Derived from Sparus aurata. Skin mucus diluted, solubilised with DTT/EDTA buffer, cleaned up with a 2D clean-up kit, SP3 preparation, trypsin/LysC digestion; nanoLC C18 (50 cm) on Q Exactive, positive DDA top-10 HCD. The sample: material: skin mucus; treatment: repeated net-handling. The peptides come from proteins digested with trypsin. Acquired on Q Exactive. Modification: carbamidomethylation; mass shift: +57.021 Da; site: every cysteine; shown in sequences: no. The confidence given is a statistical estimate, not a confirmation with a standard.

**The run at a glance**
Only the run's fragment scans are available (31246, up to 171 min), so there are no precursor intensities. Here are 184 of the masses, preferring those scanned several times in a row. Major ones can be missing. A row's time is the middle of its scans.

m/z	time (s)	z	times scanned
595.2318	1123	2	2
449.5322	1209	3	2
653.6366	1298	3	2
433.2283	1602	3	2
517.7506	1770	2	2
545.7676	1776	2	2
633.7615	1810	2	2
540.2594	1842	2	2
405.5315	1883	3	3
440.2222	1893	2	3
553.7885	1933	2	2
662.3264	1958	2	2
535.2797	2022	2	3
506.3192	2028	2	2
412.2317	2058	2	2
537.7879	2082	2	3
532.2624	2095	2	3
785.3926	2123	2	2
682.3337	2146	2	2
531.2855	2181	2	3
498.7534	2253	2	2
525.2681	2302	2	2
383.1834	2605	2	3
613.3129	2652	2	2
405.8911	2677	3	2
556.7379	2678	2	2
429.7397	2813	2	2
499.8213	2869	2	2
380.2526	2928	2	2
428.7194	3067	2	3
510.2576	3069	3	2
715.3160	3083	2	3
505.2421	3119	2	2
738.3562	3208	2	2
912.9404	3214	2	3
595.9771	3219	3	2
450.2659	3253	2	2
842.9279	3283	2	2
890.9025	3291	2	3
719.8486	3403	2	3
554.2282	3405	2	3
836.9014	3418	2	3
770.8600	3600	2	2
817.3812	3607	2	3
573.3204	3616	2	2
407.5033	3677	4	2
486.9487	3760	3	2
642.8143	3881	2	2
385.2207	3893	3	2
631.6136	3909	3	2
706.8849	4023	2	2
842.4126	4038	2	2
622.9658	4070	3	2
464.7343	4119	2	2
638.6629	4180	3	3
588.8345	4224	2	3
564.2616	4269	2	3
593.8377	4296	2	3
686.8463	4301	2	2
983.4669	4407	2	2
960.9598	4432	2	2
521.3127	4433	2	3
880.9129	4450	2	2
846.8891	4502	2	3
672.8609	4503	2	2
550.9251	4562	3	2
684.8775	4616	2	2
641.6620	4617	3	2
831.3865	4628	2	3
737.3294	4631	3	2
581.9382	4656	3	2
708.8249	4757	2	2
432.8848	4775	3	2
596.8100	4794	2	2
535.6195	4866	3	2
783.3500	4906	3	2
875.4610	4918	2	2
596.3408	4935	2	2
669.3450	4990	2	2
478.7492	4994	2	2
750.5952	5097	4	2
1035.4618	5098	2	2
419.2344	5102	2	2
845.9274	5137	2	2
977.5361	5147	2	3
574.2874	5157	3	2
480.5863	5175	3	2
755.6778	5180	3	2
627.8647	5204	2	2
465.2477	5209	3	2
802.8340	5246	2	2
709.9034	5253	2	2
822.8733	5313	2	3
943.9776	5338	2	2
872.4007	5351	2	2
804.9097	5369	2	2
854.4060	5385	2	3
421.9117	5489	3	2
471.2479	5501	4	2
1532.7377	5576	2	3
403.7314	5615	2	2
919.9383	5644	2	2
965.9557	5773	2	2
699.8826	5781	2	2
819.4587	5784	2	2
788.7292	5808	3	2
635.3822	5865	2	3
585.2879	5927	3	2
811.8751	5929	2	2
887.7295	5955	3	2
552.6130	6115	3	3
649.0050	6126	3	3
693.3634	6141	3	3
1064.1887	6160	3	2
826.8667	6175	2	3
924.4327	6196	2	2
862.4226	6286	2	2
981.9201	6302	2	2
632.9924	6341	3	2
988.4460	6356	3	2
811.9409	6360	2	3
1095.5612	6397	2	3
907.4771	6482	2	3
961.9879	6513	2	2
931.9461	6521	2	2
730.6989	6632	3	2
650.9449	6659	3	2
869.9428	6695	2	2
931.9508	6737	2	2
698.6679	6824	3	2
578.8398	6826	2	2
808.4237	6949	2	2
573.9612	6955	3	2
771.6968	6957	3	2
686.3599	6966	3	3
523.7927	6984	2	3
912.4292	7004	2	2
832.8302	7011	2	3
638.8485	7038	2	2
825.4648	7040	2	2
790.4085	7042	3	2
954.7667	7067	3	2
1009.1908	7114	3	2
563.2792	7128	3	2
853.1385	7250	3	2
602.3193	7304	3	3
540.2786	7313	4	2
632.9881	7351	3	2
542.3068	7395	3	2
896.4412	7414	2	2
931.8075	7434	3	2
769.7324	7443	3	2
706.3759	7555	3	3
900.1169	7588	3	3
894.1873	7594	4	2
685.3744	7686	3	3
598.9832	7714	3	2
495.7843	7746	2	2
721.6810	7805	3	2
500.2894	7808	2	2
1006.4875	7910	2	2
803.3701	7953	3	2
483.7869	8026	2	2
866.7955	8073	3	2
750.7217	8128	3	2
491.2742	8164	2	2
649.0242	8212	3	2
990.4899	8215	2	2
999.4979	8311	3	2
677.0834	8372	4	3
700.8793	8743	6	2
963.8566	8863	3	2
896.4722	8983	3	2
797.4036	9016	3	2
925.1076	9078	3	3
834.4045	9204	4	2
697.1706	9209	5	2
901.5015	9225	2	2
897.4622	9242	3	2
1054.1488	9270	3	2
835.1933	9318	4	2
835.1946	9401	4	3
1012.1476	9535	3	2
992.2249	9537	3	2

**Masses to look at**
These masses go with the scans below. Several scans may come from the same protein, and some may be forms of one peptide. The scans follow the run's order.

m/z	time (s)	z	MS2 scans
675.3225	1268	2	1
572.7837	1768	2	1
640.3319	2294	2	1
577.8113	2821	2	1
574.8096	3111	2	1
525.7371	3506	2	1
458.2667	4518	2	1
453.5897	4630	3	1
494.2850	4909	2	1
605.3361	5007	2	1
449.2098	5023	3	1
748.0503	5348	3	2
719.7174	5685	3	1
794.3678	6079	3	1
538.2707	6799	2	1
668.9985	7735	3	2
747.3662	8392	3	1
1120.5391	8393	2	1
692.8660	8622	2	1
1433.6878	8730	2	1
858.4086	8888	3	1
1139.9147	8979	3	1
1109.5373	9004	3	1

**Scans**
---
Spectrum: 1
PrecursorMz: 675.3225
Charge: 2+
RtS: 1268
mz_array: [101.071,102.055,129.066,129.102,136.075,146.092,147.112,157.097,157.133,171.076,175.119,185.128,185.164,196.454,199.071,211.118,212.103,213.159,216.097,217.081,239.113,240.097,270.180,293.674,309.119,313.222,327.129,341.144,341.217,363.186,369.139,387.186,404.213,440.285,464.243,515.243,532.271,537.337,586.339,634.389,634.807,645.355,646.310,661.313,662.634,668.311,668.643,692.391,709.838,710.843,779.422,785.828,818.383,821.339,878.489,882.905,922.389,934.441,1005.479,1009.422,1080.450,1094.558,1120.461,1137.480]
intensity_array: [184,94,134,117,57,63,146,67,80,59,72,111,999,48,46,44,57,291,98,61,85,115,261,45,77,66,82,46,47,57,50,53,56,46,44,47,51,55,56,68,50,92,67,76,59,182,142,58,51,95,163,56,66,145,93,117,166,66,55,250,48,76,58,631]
Likeliest peptide: LVGASTCEQQEK (near certain, 99%)
Source protein: C3/C5 convertase (LOC115594248, A0A671VIF6)
Matched peaks: {"imm Q": 101.071, "imm E": 102.055, "internal-GA": 129.066, "y1-H2O": 129.102, "y1": 147.112, "internal-VG": 157.097, "a2": 185.164, "b2": 213.159, "internal-GAS": 216.097, "b3": 270.180, "a4": 313.222, "b4": 341.217, "y3-NH3": 387.186, "y3": 404.213, "y4-NH3": 515.243, "y4": 532.271, "y5": 661.313, "y6": 821.339, "y7": 922.389, "y8": 1009.422, "y9": 1080.450, "y10-NH3": 1120.461, "y10": 1137.480}

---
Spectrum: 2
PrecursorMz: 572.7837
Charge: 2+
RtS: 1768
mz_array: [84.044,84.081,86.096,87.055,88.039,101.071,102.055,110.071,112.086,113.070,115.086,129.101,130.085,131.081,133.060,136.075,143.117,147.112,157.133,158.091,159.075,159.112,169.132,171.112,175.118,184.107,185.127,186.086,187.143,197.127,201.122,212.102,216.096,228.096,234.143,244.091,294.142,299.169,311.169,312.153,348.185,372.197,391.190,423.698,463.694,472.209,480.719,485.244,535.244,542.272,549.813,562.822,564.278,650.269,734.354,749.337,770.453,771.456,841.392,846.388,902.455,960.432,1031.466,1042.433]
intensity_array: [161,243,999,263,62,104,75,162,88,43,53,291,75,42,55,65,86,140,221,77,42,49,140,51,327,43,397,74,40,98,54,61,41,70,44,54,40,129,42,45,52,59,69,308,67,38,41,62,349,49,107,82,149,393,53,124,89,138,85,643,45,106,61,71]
Likeliest peptide: IANPVDGSTDR (near certain, 99%)
Source protein: Poly(rC) binding protein 2 (PCBP2, A0A671YCW4)
Matched peaks: {"imm L/I": 86.096, "imm N": 87.055, "imm D": 88.039, "imm R-NH3": 112.086, "a2": 157.133, "y1-NH3": 158.091, "internal-PV-CO": 169.132, "y1": 175.118, "internal-NP-CO": 184.107, "b2": 185.127, "internal-AN": 186.086, "internal-PV": 197.127, "internal-NP": 212.102, "b3": 299.169, "internal-NPV": 311.169, "internal-PVD": 312.153, "y3": 391.190, "y8^2": 423.698, "y9-NH3^2": 472.209, "y9^2": 480.719, "y5": 535.244, "y6": 650.269, "y7": 749.337, "y8": 846.388, "y9": 960.432, "y10": 1031.466}

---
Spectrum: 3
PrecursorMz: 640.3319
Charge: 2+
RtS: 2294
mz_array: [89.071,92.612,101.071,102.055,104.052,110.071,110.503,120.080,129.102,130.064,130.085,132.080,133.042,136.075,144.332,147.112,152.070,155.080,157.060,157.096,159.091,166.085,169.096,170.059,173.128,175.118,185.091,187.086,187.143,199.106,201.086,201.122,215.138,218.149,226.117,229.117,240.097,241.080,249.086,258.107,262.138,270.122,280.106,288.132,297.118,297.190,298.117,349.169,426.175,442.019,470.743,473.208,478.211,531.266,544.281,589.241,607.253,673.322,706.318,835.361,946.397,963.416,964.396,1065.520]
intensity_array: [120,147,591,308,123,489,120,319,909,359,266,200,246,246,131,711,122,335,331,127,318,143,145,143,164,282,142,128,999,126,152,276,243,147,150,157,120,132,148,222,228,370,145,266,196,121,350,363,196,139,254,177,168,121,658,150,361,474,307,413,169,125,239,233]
Likeliest peptide: TICSTVDKLDK (very likely, 90%)
Source protein: histidine--tRNA ligase (HARS1, A0A671VC14)
Matched peaks: {"y1-H2O": 129.102, "y1-NH3": 130.085, "imm C(cam)": 133.042, "y1": 147.112, "a2": 187.143, "b2": 215.138, "y2": 262.138, "y9": 1065.520}

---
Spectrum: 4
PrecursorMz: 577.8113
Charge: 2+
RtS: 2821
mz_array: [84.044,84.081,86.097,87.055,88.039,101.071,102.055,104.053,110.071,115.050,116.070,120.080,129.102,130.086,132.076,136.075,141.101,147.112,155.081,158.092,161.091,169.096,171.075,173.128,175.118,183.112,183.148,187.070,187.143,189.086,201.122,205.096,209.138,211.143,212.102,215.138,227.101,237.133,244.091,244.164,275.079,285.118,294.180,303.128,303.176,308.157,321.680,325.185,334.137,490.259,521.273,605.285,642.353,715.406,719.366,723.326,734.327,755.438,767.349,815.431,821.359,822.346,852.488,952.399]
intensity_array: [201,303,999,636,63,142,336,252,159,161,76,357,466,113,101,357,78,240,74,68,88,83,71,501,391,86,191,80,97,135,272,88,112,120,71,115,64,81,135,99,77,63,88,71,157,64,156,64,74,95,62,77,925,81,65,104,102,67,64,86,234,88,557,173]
Likeliest peptide: TSNPLPLEQR (near certain, 99%)
Source protein: Exportin 7 (XPO7, A0A671X173)
Matched peaks: {"imm E-H2O": 84.044, "imm L/I": 86.097, "imm N": 87.055, "imm Q": 101.071, "imm E": 102.055, "y1-NH3": 158.092, "a2": 161.091, "b2-H2O": 171.075, "y1": 175.118, "b2": 189.086, "b3-H2O": 285.118, "b3": 303.128, "y2": 303.176, "y5^2": 321.680, "internal-NPL": 325.185, "y5": 642.353, "y6": 755.438, "y7": 852.488}
Probably mixed in: SLMSEDVTDR [z=2] - b2 201.122, y4 490.259, y5 605.285, y6 734.327, y7 821.359, y8 952.399

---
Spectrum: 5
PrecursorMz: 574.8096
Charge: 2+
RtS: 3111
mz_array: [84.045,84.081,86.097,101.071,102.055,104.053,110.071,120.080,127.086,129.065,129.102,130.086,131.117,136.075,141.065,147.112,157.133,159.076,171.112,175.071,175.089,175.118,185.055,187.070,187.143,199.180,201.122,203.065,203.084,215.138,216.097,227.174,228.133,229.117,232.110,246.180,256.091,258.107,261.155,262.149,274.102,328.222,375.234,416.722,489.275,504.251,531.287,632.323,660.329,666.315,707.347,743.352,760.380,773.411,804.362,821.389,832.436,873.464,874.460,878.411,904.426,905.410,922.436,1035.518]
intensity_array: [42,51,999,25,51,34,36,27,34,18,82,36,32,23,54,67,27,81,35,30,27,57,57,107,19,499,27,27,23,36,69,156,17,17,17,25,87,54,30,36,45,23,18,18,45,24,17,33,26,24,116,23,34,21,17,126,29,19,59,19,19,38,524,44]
Likeliest peptide: IITNMSNLSR (near certain, 99%)
Source protein: Phosphoinositide phospholipase C (PLCD1, A0A671XDE8)
Matched peaks: {"imm L/I": 86.097, "imm M": 104.053, "y1": 175.118, "internal-IT-CO": 187.143, "a2": 199.180, "internal-LS": 201.122, "internal-IT": 215.138, "internal-TN": 216.097, "b2": 227.174, "internal-NL": 228.133, "y2": 262.149, "b3": 328.222, "y3": 375.234, "y4": 489.275, "b6": 660.329, "y6": 707.347, "y7-NH3": 804.362, "y7": 821.389, "y8-H2O": 904.426, "y8-NH3": 905.410, "y8": 922.436, "y9": 1035.518}

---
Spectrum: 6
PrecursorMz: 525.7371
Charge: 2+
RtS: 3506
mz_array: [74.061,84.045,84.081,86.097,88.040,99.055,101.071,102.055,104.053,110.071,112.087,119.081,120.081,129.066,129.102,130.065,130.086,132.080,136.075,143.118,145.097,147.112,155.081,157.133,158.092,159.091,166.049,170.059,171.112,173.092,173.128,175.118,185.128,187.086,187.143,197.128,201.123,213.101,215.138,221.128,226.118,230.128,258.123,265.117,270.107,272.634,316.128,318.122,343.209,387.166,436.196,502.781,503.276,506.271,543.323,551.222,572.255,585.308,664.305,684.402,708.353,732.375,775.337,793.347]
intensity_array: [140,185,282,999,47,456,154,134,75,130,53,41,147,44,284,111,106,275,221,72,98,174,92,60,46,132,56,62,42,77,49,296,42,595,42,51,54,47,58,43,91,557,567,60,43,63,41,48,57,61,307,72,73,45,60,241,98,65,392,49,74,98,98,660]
Likeliest peptide: AWELDTCR (near certain, 99%)
Source protein: Coatomer subunit alpha (COPA, A0A671W9R9)
Matched peaks: {"imm T": 74.061, "imm E-H2O": 84.045, "imm L/I": 86.097, "imm D": 88.040, "imm E": 102.055, "imm R-NH3": 112.087, "y1-NH3": 158.092, "imm W": 159.091, "y1": 175.118, "a2": 230.128, "b2": 258.123, "internal-WE": 316.128, "y2-NH3": 318.122, "b3": 387.166, "y3": 436.196, "y4": 551.222, "y5": 664.305, "y6-H2O": 775.337, "y6": 793.347}

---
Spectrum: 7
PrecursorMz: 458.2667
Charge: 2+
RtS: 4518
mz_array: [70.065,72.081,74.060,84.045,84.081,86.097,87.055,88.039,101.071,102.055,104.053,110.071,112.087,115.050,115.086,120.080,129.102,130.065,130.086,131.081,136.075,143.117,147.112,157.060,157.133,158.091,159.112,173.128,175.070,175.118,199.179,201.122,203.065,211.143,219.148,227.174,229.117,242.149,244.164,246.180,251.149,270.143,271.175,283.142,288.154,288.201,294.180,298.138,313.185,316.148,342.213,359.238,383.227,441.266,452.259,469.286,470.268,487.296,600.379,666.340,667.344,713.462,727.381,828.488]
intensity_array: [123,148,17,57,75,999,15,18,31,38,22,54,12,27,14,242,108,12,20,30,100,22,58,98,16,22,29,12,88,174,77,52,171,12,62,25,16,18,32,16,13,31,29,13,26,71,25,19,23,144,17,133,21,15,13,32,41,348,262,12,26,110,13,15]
Likeliest peptide: SDLLQAIR (near certain, 99%)
Source protein: Wiskott-Aldrich syndrome protein family member (WASF2, A0A671UCB4)
Matched peaks: {"imm Q-NH3": 84.045, "imm L/I": 86.097, "imm D": 88.039, "imm Q": 101.071, "imm R-NH3": 112.087, "y1-NH3": 158.091, "a2": 175.070, "y1": 175.118, "internal-LL-CO": 199.179, "internal-DL-CO": 201.122, "b2": 203.065, "internal-LL": 227.174, "internal-DL": 229.117, "internal-LQ": 242.149, "y2-NH3": 271.175, "a3": 288.154, "y2": 288.201, "b3-H2O": 298.138, "internal-LQA": 313.185, "b3": 316.148, "y3-NH3": 342.213, "y3": 359.238, "y4-H2O": 469.286, "y4-NH3": 470.268, "y4": 487.296, "y5": 600.379, "y6": 713.462, "y7": 828.488}

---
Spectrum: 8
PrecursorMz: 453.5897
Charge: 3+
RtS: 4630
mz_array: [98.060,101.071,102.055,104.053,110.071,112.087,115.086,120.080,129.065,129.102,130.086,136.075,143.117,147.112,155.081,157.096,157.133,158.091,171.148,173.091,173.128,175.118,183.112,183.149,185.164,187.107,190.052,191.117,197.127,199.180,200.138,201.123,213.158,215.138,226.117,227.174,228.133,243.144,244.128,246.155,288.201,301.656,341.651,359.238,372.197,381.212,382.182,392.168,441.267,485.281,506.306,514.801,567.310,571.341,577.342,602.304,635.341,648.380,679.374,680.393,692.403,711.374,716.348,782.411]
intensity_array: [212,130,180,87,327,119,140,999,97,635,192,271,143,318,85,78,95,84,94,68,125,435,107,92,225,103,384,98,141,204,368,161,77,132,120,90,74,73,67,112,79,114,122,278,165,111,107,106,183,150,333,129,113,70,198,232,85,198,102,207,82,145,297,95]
Likeliest peptide: TNRLPEAAFLAR (near certain, 99%)
Source protein: Coatomer subunit beta' (COPB2, A0A671Z3D3)
Matched peaks: {"imm E": 102.055, "imm R-NH3": 112.087, "imm F": 120.080, "y1-NH3": 158.091, "y1": 175.118, "b4^2": 243.144, "y2": 246.155, "y3": 359.238, "b3": 372.197, "b4": 485.281, "y4": 506.306, "y5": 577.342, "y6": 648.380, "b6": 711.374, "b7": 782.411}

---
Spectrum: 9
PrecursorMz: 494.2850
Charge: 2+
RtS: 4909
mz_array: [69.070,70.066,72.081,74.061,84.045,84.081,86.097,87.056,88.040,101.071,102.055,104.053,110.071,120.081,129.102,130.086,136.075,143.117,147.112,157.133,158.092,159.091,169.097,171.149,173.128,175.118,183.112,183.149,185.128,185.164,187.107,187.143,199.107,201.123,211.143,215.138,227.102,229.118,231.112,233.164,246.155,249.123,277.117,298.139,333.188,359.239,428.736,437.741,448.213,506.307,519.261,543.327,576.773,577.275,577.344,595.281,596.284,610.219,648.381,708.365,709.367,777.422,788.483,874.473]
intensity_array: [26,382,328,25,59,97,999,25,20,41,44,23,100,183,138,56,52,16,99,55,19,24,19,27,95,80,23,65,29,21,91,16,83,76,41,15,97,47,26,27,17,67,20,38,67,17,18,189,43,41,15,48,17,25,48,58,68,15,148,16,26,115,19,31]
Compared with scan 8, the neutral mass is about 371.19 Da lighter. Shared peaks include that scan's y1, y2, y3, y4, y5 and y6.
Likeliest peptide: LPEAAFLAR (near certain, 99%)
Source protein: Coatomer subunit beta' (COPB2, A0A671Z3D3)
Matched peaks: {"imm P": 70.066, "imm E-H2O": 84.045, "imm L/I": 86.097, "imm E": 102.055, "imm F": 120.081, "internal-LA-CO": 157.133, "y1-NH3": 158.092, "y1": 175.118, "a2": 183.149, "internal-LA": 185.128, "internal-PE-CO": 199.107, "b2": 211.143, "internal-PE": 227.102, "y2": 246.155, "internal-PEA": 298.139, "y3": 359.239, "y8-H2O^2": 428.736, "y8^2": 437.741, "y4": 506.307, "y5": 577.344, "y6": 648.381, "y7": 777.422, "y8": 874.473}
Probably mixed in: EFIFDASR [z=2] - b2 277.117, y3 333.188, y4 448.213, y5 595.281, y6 708.365

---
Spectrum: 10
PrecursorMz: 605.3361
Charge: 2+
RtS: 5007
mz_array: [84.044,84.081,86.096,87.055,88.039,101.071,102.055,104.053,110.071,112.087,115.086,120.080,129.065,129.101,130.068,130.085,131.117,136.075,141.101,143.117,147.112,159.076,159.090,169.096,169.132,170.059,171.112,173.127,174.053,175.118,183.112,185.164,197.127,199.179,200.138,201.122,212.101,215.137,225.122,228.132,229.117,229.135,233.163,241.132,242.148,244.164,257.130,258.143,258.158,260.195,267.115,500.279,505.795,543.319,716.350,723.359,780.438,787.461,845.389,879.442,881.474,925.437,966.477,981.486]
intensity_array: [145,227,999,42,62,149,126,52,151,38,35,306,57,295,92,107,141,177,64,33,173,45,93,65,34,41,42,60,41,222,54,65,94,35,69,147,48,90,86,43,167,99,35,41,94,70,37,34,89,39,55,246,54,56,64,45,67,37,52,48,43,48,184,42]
Likeliest peptide: SLGATLRNSYK (very likely, 90%)
Source protein: Delayed-rectifier potassium channel regulatory subunit KCNS2 (KCNS2, A0A671V7G4)
Matched peaks: {"imm K-NH3": 84.081, "imm L/I": 86.096, "imm N": 87.055, "imm R-NH3": 112.087, "y1-H2O": 129.101, "y1-NH3": 130.085, "imm Y": 136.075, "y1": 147.112, "a2": 173.127, "b2-H2O": 183.112, "b2": 201.122, "internal-LGA": 242.148, "b3": 258.143, "b6": 543.319, "y6": 780.438, "y7": 881.474}

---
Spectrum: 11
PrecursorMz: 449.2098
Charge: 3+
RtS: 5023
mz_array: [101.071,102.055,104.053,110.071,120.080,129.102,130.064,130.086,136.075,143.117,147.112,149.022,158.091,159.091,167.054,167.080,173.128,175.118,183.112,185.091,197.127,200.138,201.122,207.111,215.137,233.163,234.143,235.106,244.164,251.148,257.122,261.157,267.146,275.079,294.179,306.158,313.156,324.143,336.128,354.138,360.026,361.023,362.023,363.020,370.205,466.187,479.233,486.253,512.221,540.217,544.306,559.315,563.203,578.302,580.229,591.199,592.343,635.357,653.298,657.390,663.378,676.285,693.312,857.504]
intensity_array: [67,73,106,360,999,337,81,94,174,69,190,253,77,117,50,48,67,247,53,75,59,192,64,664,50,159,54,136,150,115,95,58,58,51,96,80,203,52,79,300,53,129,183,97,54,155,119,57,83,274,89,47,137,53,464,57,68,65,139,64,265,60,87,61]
Likeliest peptide: SEHWIINCMR (near certain, 99%)
Source protein: Phosphoinositide phospholipase C (PLCD1, A0A671XDE8)
Matched peaks: {"imm E": 102.055, "imm M": 104.053, "imm H": 110.071, "y1-NH3": 158.091, "imm W": 159.091, "y1": 175.118, "y2": 306.158, "b3-H2O": 336.128, "b3": 354.138, "y3": 466.187, "b8-NH3^2": 512.221, "b4": 540.217, "y4-NH3": 563.203, "y4": 580.229, "b5": 653.298, "y5-NH3": 676.285, "y5": 693.312}

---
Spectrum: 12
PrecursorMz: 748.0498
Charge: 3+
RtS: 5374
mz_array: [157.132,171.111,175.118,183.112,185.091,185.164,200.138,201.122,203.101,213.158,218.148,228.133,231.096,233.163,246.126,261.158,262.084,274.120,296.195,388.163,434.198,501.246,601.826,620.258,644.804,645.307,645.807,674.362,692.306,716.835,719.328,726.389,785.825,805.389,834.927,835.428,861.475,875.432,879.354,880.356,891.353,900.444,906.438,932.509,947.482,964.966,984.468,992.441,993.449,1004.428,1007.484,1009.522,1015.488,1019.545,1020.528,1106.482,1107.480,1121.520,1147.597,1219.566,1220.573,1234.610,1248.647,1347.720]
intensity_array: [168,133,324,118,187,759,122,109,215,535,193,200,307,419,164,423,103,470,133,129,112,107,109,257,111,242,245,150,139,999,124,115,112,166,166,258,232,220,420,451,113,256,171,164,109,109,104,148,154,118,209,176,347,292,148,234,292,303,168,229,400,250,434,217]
Likeliest peptide: LVTEMGTYVTQSALSSSRPSK (near certain, 99%)
Source protein: Coatomer subunit beta (COPB1, A0A671UWT9)
Matched peaks: {"a2": 185.164, "b2": 213.158, "b3-H2O": 296.195, "y13^2": 674.362, "y16^2": 834.927, "y16^2 iso1": 835.428, "y8": 861.475, "y17^2": 900.444, "y9": 932.509, "y18^2": 964.966, "y19^2": 1015.488, "y10": 1019.545, "y11": 1147.597, "y12": 1248.647, "y13": 1347.720}

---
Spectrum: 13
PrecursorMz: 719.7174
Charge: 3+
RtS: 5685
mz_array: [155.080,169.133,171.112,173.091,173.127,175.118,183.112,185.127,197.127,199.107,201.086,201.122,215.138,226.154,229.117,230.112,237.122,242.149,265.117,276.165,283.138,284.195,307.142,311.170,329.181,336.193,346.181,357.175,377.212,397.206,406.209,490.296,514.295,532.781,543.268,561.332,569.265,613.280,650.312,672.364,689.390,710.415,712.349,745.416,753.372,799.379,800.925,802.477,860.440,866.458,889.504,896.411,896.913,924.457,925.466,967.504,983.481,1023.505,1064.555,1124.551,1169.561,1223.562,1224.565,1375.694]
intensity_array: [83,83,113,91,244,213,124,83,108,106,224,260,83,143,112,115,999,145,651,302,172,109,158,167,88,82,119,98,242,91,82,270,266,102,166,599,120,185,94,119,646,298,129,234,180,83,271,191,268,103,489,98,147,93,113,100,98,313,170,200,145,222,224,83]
Likeliest peptide: VTQLDPKEEEVSLQAITTR (near certain, 99%)
Source protein: Wiskott-Aldrich syndrome protein family member (WASF2, A0A671UCB4)
Matched peaks: {"a2": 173.127, "y1": 175.118, "b2-H2O": 183.112, "b2": 201.122, "y2": 276.165, "b3-H2O": 311.170, "b3": 329.181, "y6-H2O^2": 336.193, "internal-QLD": 357.175, "y3": 377.212, "y4": 490.296, "y5": 561.332, "internal-PKEEE": 613.280, "y6-NH3": 672.364, "y6": 689.390, "internal-PKEEEV": 712.349, "y14^2": 800.925, "y7": 802.477, "y8": 889.504, "b10": 1169.561, "y12": 1375.694}

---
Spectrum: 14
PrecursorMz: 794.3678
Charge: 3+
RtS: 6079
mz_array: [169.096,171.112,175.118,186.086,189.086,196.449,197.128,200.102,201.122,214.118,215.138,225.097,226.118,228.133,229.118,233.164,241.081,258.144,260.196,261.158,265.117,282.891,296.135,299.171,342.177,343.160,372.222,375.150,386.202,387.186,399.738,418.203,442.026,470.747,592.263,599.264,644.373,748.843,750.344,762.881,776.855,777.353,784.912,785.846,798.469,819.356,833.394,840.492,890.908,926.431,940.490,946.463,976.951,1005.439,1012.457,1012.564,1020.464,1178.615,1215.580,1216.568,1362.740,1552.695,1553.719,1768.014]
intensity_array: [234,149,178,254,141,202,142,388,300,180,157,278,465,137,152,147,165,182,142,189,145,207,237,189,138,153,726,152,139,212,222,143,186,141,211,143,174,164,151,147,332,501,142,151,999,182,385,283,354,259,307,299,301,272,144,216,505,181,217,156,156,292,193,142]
Likeliest peptide: AAAQSTADIGGFSDLRWDDQEK (very likely, 90%)
Source protein: Poly [ADP-ribose] polymerase (PARP1, A0A671XE96)
Matched peaks: {"b3": 214.118, "internal-IGG": 228.133, "y2-H2O": 258.144, "b4": 342.177, "internal-DIGG": 343.160, "internal-STAD": 375.150, "y3-H2O": 386.202, "y3-NH3": 387.186, "y13^2": 776.855, "y13^2 iso1": 777.353, "y14^2": 833.394, "y15^2": 890.908, "y16^2": 926.431, "y17^2": 976.951, "y18^2": 1020.464, "y13": 1552.695}

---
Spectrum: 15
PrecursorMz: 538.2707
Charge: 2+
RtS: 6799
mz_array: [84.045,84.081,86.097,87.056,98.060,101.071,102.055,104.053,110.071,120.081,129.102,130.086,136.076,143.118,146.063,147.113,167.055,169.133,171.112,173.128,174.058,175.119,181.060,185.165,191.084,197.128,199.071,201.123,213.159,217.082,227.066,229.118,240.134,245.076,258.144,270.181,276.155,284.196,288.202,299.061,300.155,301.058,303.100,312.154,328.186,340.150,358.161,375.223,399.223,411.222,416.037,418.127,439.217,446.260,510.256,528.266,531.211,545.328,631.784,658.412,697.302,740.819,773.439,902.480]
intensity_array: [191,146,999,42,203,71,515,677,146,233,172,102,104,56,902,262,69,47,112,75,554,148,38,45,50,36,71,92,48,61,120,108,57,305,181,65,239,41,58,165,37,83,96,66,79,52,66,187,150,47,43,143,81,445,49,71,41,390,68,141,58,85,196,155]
Likeliest peptide: [Acetyl]-MEDIVAVEK (near certain, 99%)
Source protein: 26S proteasome regulatory subunit 6B (PSMC4, A0A671Y2M8)
Matched peaks: {"imm E-H2O": 84.045, "imm K-NH3": 84.081, "imm L/I": 86.097, "imm E": 102.055, "imm M": 104.053, "y1-H2O": 129.102, "y1-NH3": 130.086, "internal-VA-CO": 143.118, "a1": 146.063, "y1": 147.113, "internal-VA": 171.112, "b1": 174.058, "internal-IV-CO": 185.165, "internal-DI-CO": 201.123, "internal-IV": 213.159, "internal-ED-CO": 217.082, "internal-ED-H2O": 227.066, "internal-DI": 229.118, "internal-ED": 245.076, "y2-H2O": 258.144, "internal-VAV": 270.181, "y2": 276.155, "internal-IVA": 284.196, "internal-AVE": 300.155, "b2": 303.100, "internal-DIV": 328.186, "internal-EDI-H2O": 340.150, "internal-EDI": 358.161, "y3": 375.223, "internal-DIVA": 399.223, "b3": 418.127, "y4": 446.260, "b4": 531.211, "y5": 545.328, "y6": 658.412, "y7": 773.439, "y8": 902.480}

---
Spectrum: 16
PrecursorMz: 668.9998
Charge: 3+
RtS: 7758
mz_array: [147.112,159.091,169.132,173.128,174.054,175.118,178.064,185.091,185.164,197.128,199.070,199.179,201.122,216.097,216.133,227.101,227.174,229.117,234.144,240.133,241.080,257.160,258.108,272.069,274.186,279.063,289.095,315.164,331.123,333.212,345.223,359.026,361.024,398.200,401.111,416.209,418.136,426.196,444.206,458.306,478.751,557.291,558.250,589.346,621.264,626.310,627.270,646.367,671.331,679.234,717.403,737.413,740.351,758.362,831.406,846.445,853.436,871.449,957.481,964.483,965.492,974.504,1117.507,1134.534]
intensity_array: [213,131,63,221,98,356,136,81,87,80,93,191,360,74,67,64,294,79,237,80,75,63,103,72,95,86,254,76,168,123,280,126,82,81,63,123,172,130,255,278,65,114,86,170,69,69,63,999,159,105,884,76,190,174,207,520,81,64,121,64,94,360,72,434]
Likeliest peptide: ISGADINSICQEAGMLAVR (near certain, 99%)
Source protein: 26S proteasome regulatory subunit 6B (PSMC4, A0A671Y2M8)
Matched peaks: {"a2": 173.128, "y1": 175.118, "b2": 201.122, "internal-SGA": 216.097, "internal-DI": 229.117, "b3-H2O": 240.133, "y2-NH3": 257.160, "internal-QE": 258.108, "y2": 274.186, "internal-CQ": 289.095, "internal-INS": 315.164, "internal-SGAD": 331.123, "y3": 345.223, "a5": 416.209, "internal-CQE": 418.136, "b5-H2O": 426.196, "b5": 444.206, "y4": 458.306, "y9-H2O^2": 478.751, "b6": 557.291, "y5": 589.346, "y6": 646.367, "b7": 671.331, "y7": 717.403, "b8-H2O": 740.351, "b8": 758.362, "y8": 846.445, "b9-H2O": 853.436, "b9": 871.449, "y9-NH3": 957.481, "y9": 974.504, "y10-NH3": 1117.507, "y10": 1134.534}

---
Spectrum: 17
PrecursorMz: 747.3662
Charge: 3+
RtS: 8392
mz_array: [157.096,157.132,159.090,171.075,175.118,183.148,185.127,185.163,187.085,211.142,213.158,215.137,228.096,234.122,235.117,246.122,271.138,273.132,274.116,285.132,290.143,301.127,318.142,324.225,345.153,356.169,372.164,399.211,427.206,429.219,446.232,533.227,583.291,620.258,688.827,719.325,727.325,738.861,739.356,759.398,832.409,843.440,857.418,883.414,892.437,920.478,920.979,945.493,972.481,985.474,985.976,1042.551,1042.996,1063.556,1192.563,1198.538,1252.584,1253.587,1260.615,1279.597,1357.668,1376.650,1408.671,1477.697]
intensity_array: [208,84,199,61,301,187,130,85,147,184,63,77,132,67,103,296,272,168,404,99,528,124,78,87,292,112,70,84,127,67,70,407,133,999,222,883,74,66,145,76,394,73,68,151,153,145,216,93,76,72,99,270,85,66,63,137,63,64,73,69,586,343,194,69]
Likeliest peptide: GVNWAAFHPSMPLIVSGADDR (near certain, 99%)
Source protein: Coatomer subunit alpha (COPA, A0A671W9R9)
Matched peaks: {"b2": 157.096, "imm W": 159.090, "y1": 175.118, "internal-PL-CO": 183.148, "internal-IV-CO": 185.163, "internal-PL": 211.142, "internal-IV": 213.158, "internal-HP": 235.117, "b3": 271.138, "internal-NW-CO": 273.132, "internal-FH": 285.132, "y2": 290.143, "internal-NW": 301.127, "internal-PLI": 324.225, "internal-AFH": 356.169, "internal-NWA": 372.164, "internal-AAFH": 427.206, "y5": 533.227, "y6": 620.258, "y7": 719.325, "y14-H2O^2": 738.861, "y14-NH3^2": 739.356, "y8": 832.409, "b8": 883.414, "y17^2": 892.437, "y9": 945.493, "y18^2": 985.474, "y18^2 iso1": 985.976, "y10": 1042.551, "b11": 1198.538, "y12": 1260.615, "y13": 1357.668, "b13": 1408.671, "y14-NH3": 1477.697}

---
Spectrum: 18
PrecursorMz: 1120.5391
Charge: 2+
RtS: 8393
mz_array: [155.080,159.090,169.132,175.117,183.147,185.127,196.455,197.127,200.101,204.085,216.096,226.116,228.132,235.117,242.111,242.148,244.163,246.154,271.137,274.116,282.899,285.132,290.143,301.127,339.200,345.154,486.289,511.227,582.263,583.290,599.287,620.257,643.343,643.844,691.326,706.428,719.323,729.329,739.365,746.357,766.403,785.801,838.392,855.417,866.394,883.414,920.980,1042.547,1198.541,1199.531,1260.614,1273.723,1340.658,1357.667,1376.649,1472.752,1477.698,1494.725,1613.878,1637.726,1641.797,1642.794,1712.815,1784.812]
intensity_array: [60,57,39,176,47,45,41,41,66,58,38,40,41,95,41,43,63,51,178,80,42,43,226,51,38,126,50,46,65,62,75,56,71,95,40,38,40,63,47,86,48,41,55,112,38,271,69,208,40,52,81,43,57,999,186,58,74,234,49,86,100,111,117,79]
Same neutral mass as scan 17, at another charge and at about the same time. Shared peaks include that scan's b11, y1, y2, y6, y7, y10, y12 and y13.
Likeliest peptide: GVNWAAFHPSMPLIVSGADDR (very likely, 90%)
Source protein: Coatomer subunit alpha (COPA, A0A671W9R9)
Matched peaks: {"imm W": 159.090, "y1": 175.117, "internal-SGA": 216.096, "internal-HP": 235.117, "b3": 271.137, "internal-FH": 285.132, "y2": 290.143, "internal-NW": 301.127, "b5-NH3": 511.227, "b6-NH3": 582.263, "b6": 599.287, "y6": 620.257, "y7": 719.323, "b7-NH3": 729.329, "b7": 746.357, "a8": 855.417, "b8-NH3": 866.394, "b8": 883.414, "y10": 1042.547, "b11": 1198.541, "y12": 1260.614, "y13": 1357.667, "y14-NH3": 1477.698, "y14": 1494.725, "y15": 1641.797, "y15 iso1": 1642.794, "y16": 1712.815}

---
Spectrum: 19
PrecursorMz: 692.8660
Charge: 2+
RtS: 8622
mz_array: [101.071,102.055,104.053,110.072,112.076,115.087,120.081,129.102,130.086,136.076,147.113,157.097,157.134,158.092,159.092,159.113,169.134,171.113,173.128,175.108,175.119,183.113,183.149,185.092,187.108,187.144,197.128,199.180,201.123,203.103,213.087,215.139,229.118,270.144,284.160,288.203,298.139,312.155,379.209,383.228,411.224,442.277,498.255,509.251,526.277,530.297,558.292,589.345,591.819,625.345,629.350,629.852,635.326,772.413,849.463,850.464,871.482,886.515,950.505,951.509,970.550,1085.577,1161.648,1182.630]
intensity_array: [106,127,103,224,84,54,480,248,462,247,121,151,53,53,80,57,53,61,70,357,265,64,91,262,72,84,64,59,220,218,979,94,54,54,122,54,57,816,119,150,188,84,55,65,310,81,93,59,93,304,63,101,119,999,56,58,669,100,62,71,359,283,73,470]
Likeliest peptide: TTPDVVFVFGFR (near certain, 99%)
Source protein: 40S ribosomal protein S24 (RPS24, A0A671XUQ3)
Matched peaks: {"imm F": 120.081, "y1-NH3": 158.092, "a2": 175.108, "y1": 175.119, "b2-H2O": 185.092, "b2": 203.103, "internal-PD": 213.087, "internal-PDV": 312.155, "y3": 379.209, "internal-PDVV": 411.224, "y4-NH3": 509.251, "y4": 526.277, "internal-PDVVF": 558.292, "y10^2": 591.819, "y5": 625.345, "y6": 772.413, "y7": 871.482, "y8": 970.550, "y9": 1085.577, "y10": 1182.630}

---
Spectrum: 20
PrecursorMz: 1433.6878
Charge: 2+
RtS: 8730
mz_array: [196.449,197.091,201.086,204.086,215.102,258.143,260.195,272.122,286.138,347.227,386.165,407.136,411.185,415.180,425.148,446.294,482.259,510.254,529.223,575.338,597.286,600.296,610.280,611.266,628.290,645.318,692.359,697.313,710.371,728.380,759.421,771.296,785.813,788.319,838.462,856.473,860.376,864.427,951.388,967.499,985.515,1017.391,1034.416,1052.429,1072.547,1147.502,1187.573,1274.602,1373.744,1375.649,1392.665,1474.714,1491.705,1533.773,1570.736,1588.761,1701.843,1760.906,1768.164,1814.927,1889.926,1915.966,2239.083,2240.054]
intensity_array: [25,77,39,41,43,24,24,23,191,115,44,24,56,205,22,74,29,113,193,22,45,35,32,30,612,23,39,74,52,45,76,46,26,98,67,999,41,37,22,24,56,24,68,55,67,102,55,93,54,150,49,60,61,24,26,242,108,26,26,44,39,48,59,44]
Likeliest peptide: [Acetyl]-TAAENVCYTLINVTSDSEPPSEVSLK (near certain, 99%)
Source protein: Coatomer subunit beta (COPB1, A0A671UWT9)
Matched peaks: {"b2-H2O": 197.091, "internal-AE": 201.086, "b2": 215.102, "a3": 258.143, "y2": 260.195, "internal-AAE": 272.122, "b3": 286.138, "y3": 347.227, "internal-AAEN": 386.165, "internal-CYT-H2O": 407.136, "internal-SEPP": 411.185, "b4": 415.180, "internal-CYT": 425.148, "y4": 446.294, "internal-PPSEV": 510.254, "b5": 529.223, "y5": 575.338, "internal-PPSEVS": 597.286, "a6": 600.296, "b6-H2O": 610.280, "b6-NH3": 611.266, "b6": 628.290, "y7": 759.421, "b7-NH3": 771.296, "b7": 788.319, "y8-H2O": 838.462, "y8": 856.473, "b8": 951.388, "y9-H2O": 967.499, "y9": 985.515, "b9-H2O": 1034.416, "b9": 1052.429, "y10": 1072.547, "b10-H2O": 1147.502, "y11": 1187.573, "y12": 1274.602, "y13": 1375.649, "y14": 1474.714, "b13": 1491.705, "y15": 1588.761, "y16": 1701.843, "y17": 1814.927, "y18": 1915.966, "y20": 2239.083}

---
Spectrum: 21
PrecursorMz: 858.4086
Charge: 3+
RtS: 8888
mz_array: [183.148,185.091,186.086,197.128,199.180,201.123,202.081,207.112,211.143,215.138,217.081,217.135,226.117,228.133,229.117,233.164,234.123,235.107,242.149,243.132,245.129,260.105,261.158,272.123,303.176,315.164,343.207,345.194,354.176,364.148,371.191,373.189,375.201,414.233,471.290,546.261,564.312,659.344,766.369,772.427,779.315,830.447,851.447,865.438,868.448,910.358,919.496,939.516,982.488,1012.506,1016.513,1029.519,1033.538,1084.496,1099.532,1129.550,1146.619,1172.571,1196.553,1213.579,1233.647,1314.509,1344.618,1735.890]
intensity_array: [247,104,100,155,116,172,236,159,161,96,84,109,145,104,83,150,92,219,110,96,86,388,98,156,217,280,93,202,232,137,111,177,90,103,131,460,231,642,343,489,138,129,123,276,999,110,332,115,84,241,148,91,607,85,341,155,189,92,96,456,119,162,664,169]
Likeliest peptide: YAETEGQMSTTDLLNFLLNEQR (near certain, 99%)
Source protein: Phosphoinositide phospholipase C (PLCD1, A0A671XDE8)
Matched peaks: {"a2": 207.112, "b2": 235.107, "y2": 303.176, "b3": 364.148, "internal-LNF": 375.201, "y4": 546.261, "y5": 659.344, "y6": 772.427, "b7": 779.315, "b8": 910.358, "y7": 919.496, "y8-NH3": 1016.513, "y8": 1033.538, "y9": 1146.619, "b12": 1314.509}
Probably mixed in: SNLVISDPIPGAQPLPVPPELAVFMGSGLGHPAR [z=4] - b2 202.081, b3 315.164, y3 343.207, b4 414.233, y9 851.447, b9 939.516, y10 982.488, y11 1129.550, y17 1735.890

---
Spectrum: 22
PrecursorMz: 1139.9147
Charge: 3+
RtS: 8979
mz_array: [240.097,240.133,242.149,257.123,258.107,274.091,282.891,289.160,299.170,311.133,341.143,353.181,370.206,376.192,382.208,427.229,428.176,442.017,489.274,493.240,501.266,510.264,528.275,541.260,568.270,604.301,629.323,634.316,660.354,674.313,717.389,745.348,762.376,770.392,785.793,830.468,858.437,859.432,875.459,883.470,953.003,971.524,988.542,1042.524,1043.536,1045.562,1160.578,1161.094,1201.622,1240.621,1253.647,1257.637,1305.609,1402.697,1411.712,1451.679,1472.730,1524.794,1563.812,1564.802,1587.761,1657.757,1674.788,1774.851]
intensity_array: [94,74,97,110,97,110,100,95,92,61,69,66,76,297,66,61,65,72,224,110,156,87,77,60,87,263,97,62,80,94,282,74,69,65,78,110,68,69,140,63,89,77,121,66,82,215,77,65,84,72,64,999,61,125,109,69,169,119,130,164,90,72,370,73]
Likeliest peptide: QIQSAYALLTEVQQAVSDSQPDSQILDLSNR (near certain, 99%)
Source protein: Poly [ADP-ribose] polymerase (PARP1, A0A671XE96)
Matched peaks: {"b2": 242.149, "internal-QQ": 257.123, "y2": 289.160, "internal-QAV": 299.170, "internal-QPD": 341.143, "b3-NH3": 353.181, "b3": 370.206, "y3": 376.192, "internal-VQQA": 427.229, "internal-DSQP": 428.176, "y4": 489.274, "b5-H2O": 510.264, "b5": 528.275, "internal-PDSQI": 541.260, "y5": 604.301, "y11^2": 629.323, "b6-NH3": 674.313, "y6": 717.389, "b7-NH3": 745.348, "b7": 762.376, "y7": 830.468, "b8-NH3": 858.437, "b8": 875.459, "b9-NH3": 971.524, "b9": 988.542, "y9": 1045.562, "y10": 1160.578, "y11-NH3": 1240.621, "y11": 1257.637, "y13": 1472.730, "y14": 1587.761, "y15-NH3": 1657.757, "y15": 1674.788}

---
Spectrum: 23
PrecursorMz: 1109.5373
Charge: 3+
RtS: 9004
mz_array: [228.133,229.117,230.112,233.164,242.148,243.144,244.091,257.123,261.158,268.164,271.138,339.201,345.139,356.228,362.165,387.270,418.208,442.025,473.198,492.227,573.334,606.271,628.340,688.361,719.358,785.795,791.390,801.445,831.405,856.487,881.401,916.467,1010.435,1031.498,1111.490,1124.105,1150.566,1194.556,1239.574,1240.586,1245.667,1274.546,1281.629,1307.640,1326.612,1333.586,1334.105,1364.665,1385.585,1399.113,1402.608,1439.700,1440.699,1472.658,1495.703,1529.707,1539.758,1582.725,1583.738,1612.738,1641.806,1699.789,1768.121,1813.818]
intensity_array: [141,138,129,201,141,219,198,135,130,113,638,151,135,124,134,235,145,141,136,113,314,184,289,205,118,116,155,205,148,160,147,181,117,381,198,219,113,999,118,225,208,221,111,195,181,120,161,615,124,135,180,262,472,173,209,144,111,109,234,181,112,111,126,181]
Likeliest peptide: TDQQPLFSIETVANAESMGIYDDIDADVLR (very likely, 90%)
Source protein: ATP synthase subunit gamma (ATP5F1C, A0A671XV82)
Matched peaks: {"internal-ANA": 257.123, "internal-QPL": 339.201, "b3": 345.139, "y3": 387.270, "b4": 473.198, "y5": 573.334, "y6": 688.361, "y7": 801.445, "y8": 916.467, "y9": 1031.498, "y10": 1194.556, "y23-NH3^2": 1240.586, "y11": 1307.640, "y12": 1364.665, "y13": 1495.703, "y14": 1582.725}

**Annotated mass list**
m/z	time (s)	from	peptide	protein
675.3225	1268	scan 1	LVGASTCEQQEK	C3/C5 convertase (A0A671VIF6)
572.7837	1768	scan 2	IANPVDGSTDR	PCBP2
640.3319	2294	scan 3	TICSTVDKLDK	HARS1
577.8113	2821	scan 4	TSNPLPLEQR	XPO7
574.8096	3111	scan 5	IITNMSNLSR	PLCD1
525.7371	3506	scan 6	AWELDTCR	COPA
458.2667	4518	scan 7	SDLLQAIR	WASF2
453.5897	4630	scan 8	TNRLPEAAFLAR	COPB2
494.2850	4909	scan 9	LPEAAFLAR	COPB2
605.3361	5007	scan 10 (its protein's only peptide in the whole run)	SLGATLRNSYK	KCNS2 (rests on one peptide)
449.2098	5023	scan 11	SEHWIINCMR	PLCD1
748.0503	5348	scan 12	LVTEMGTYVTQSALSSSRPSK	COPB1
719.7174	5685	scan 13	VTQLDPKEEEVSLQAITTR	WASF2
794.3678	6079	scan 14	AAAQSTADIGGFSDLRWDDQEK	PARP1
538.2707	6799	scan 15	[Acetyl]-MEDIVAVEK	PSMC4
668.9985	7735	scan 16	ISGADINSICQEAGMLAVR	PSMC4
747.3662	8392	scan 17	GVNWAAFHPSMPLIVSGADDR	COPA
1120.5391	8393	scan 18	GVNWAAFHPSMPLIVSGADDR	COPA
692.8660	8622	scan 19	TTPDVVFVFGFR	RPS24
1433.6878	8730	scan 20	[Acetyl]-TAAENVCYTLINVTSDSEPPSEVSLK	COPB1
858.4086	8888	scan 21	YAETEGQMSTTDLLNFLLNEQR	PLCD1
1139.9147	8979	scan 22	QIQSAYALLTEVQQAVSDSQPDSQILDLSNR	PARP1
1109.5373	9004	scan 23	TDQQPLFSIETVANAESMGIYDDIDADVLR	ATP5F1C

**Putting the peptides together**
- Scans 5, 11 and 21: 3 peptides of Phosphoinositide phospholipase C (PLCD1, A0A671XDE8). These scans cover residues 148-157, 161-170 and 241-262 of its 775 residues.
- Scans 6, 17 and 18: 2 peptides of Coatomer subunit alpha (COPA, A0A671W9R9). These scans cover residues 207-227 and 239-246 of its 1222 residues.
- Scans 7 and 13: 2 peptides of Wiskott-Aldrich syndrome protein family member (WASF2, A0A671UCB4). These scans cover residues 80-98 and 425-432 of its 485 residues.
- Scans 8 and 9: 2 peptides of Coatomer subunit beta' (COPB2, A0A671Z3D3). These scans cover residues 748-759 of its 937 residues.
- Scans 12 and 20: 2 peptides of Coatomer subunit beta (COPB1, A0A671UWT9). These scans cover residues 2-27 and 514-534 of its 953 residues.
- Scans 14 and 22: 2 peptides of Poly [ADP-ribose] polymerase (PARP1, A0A671XE96). These scans cover residues 62-83 and 705-735 of its 1014 residues.
- Scans 15 and 16: 2 peptides of 26S proteasome regulatory subunit 6B (PSMC4, A0A671Y2M8). These scans cover residues 1-9 and 369-387 of its 417 residues.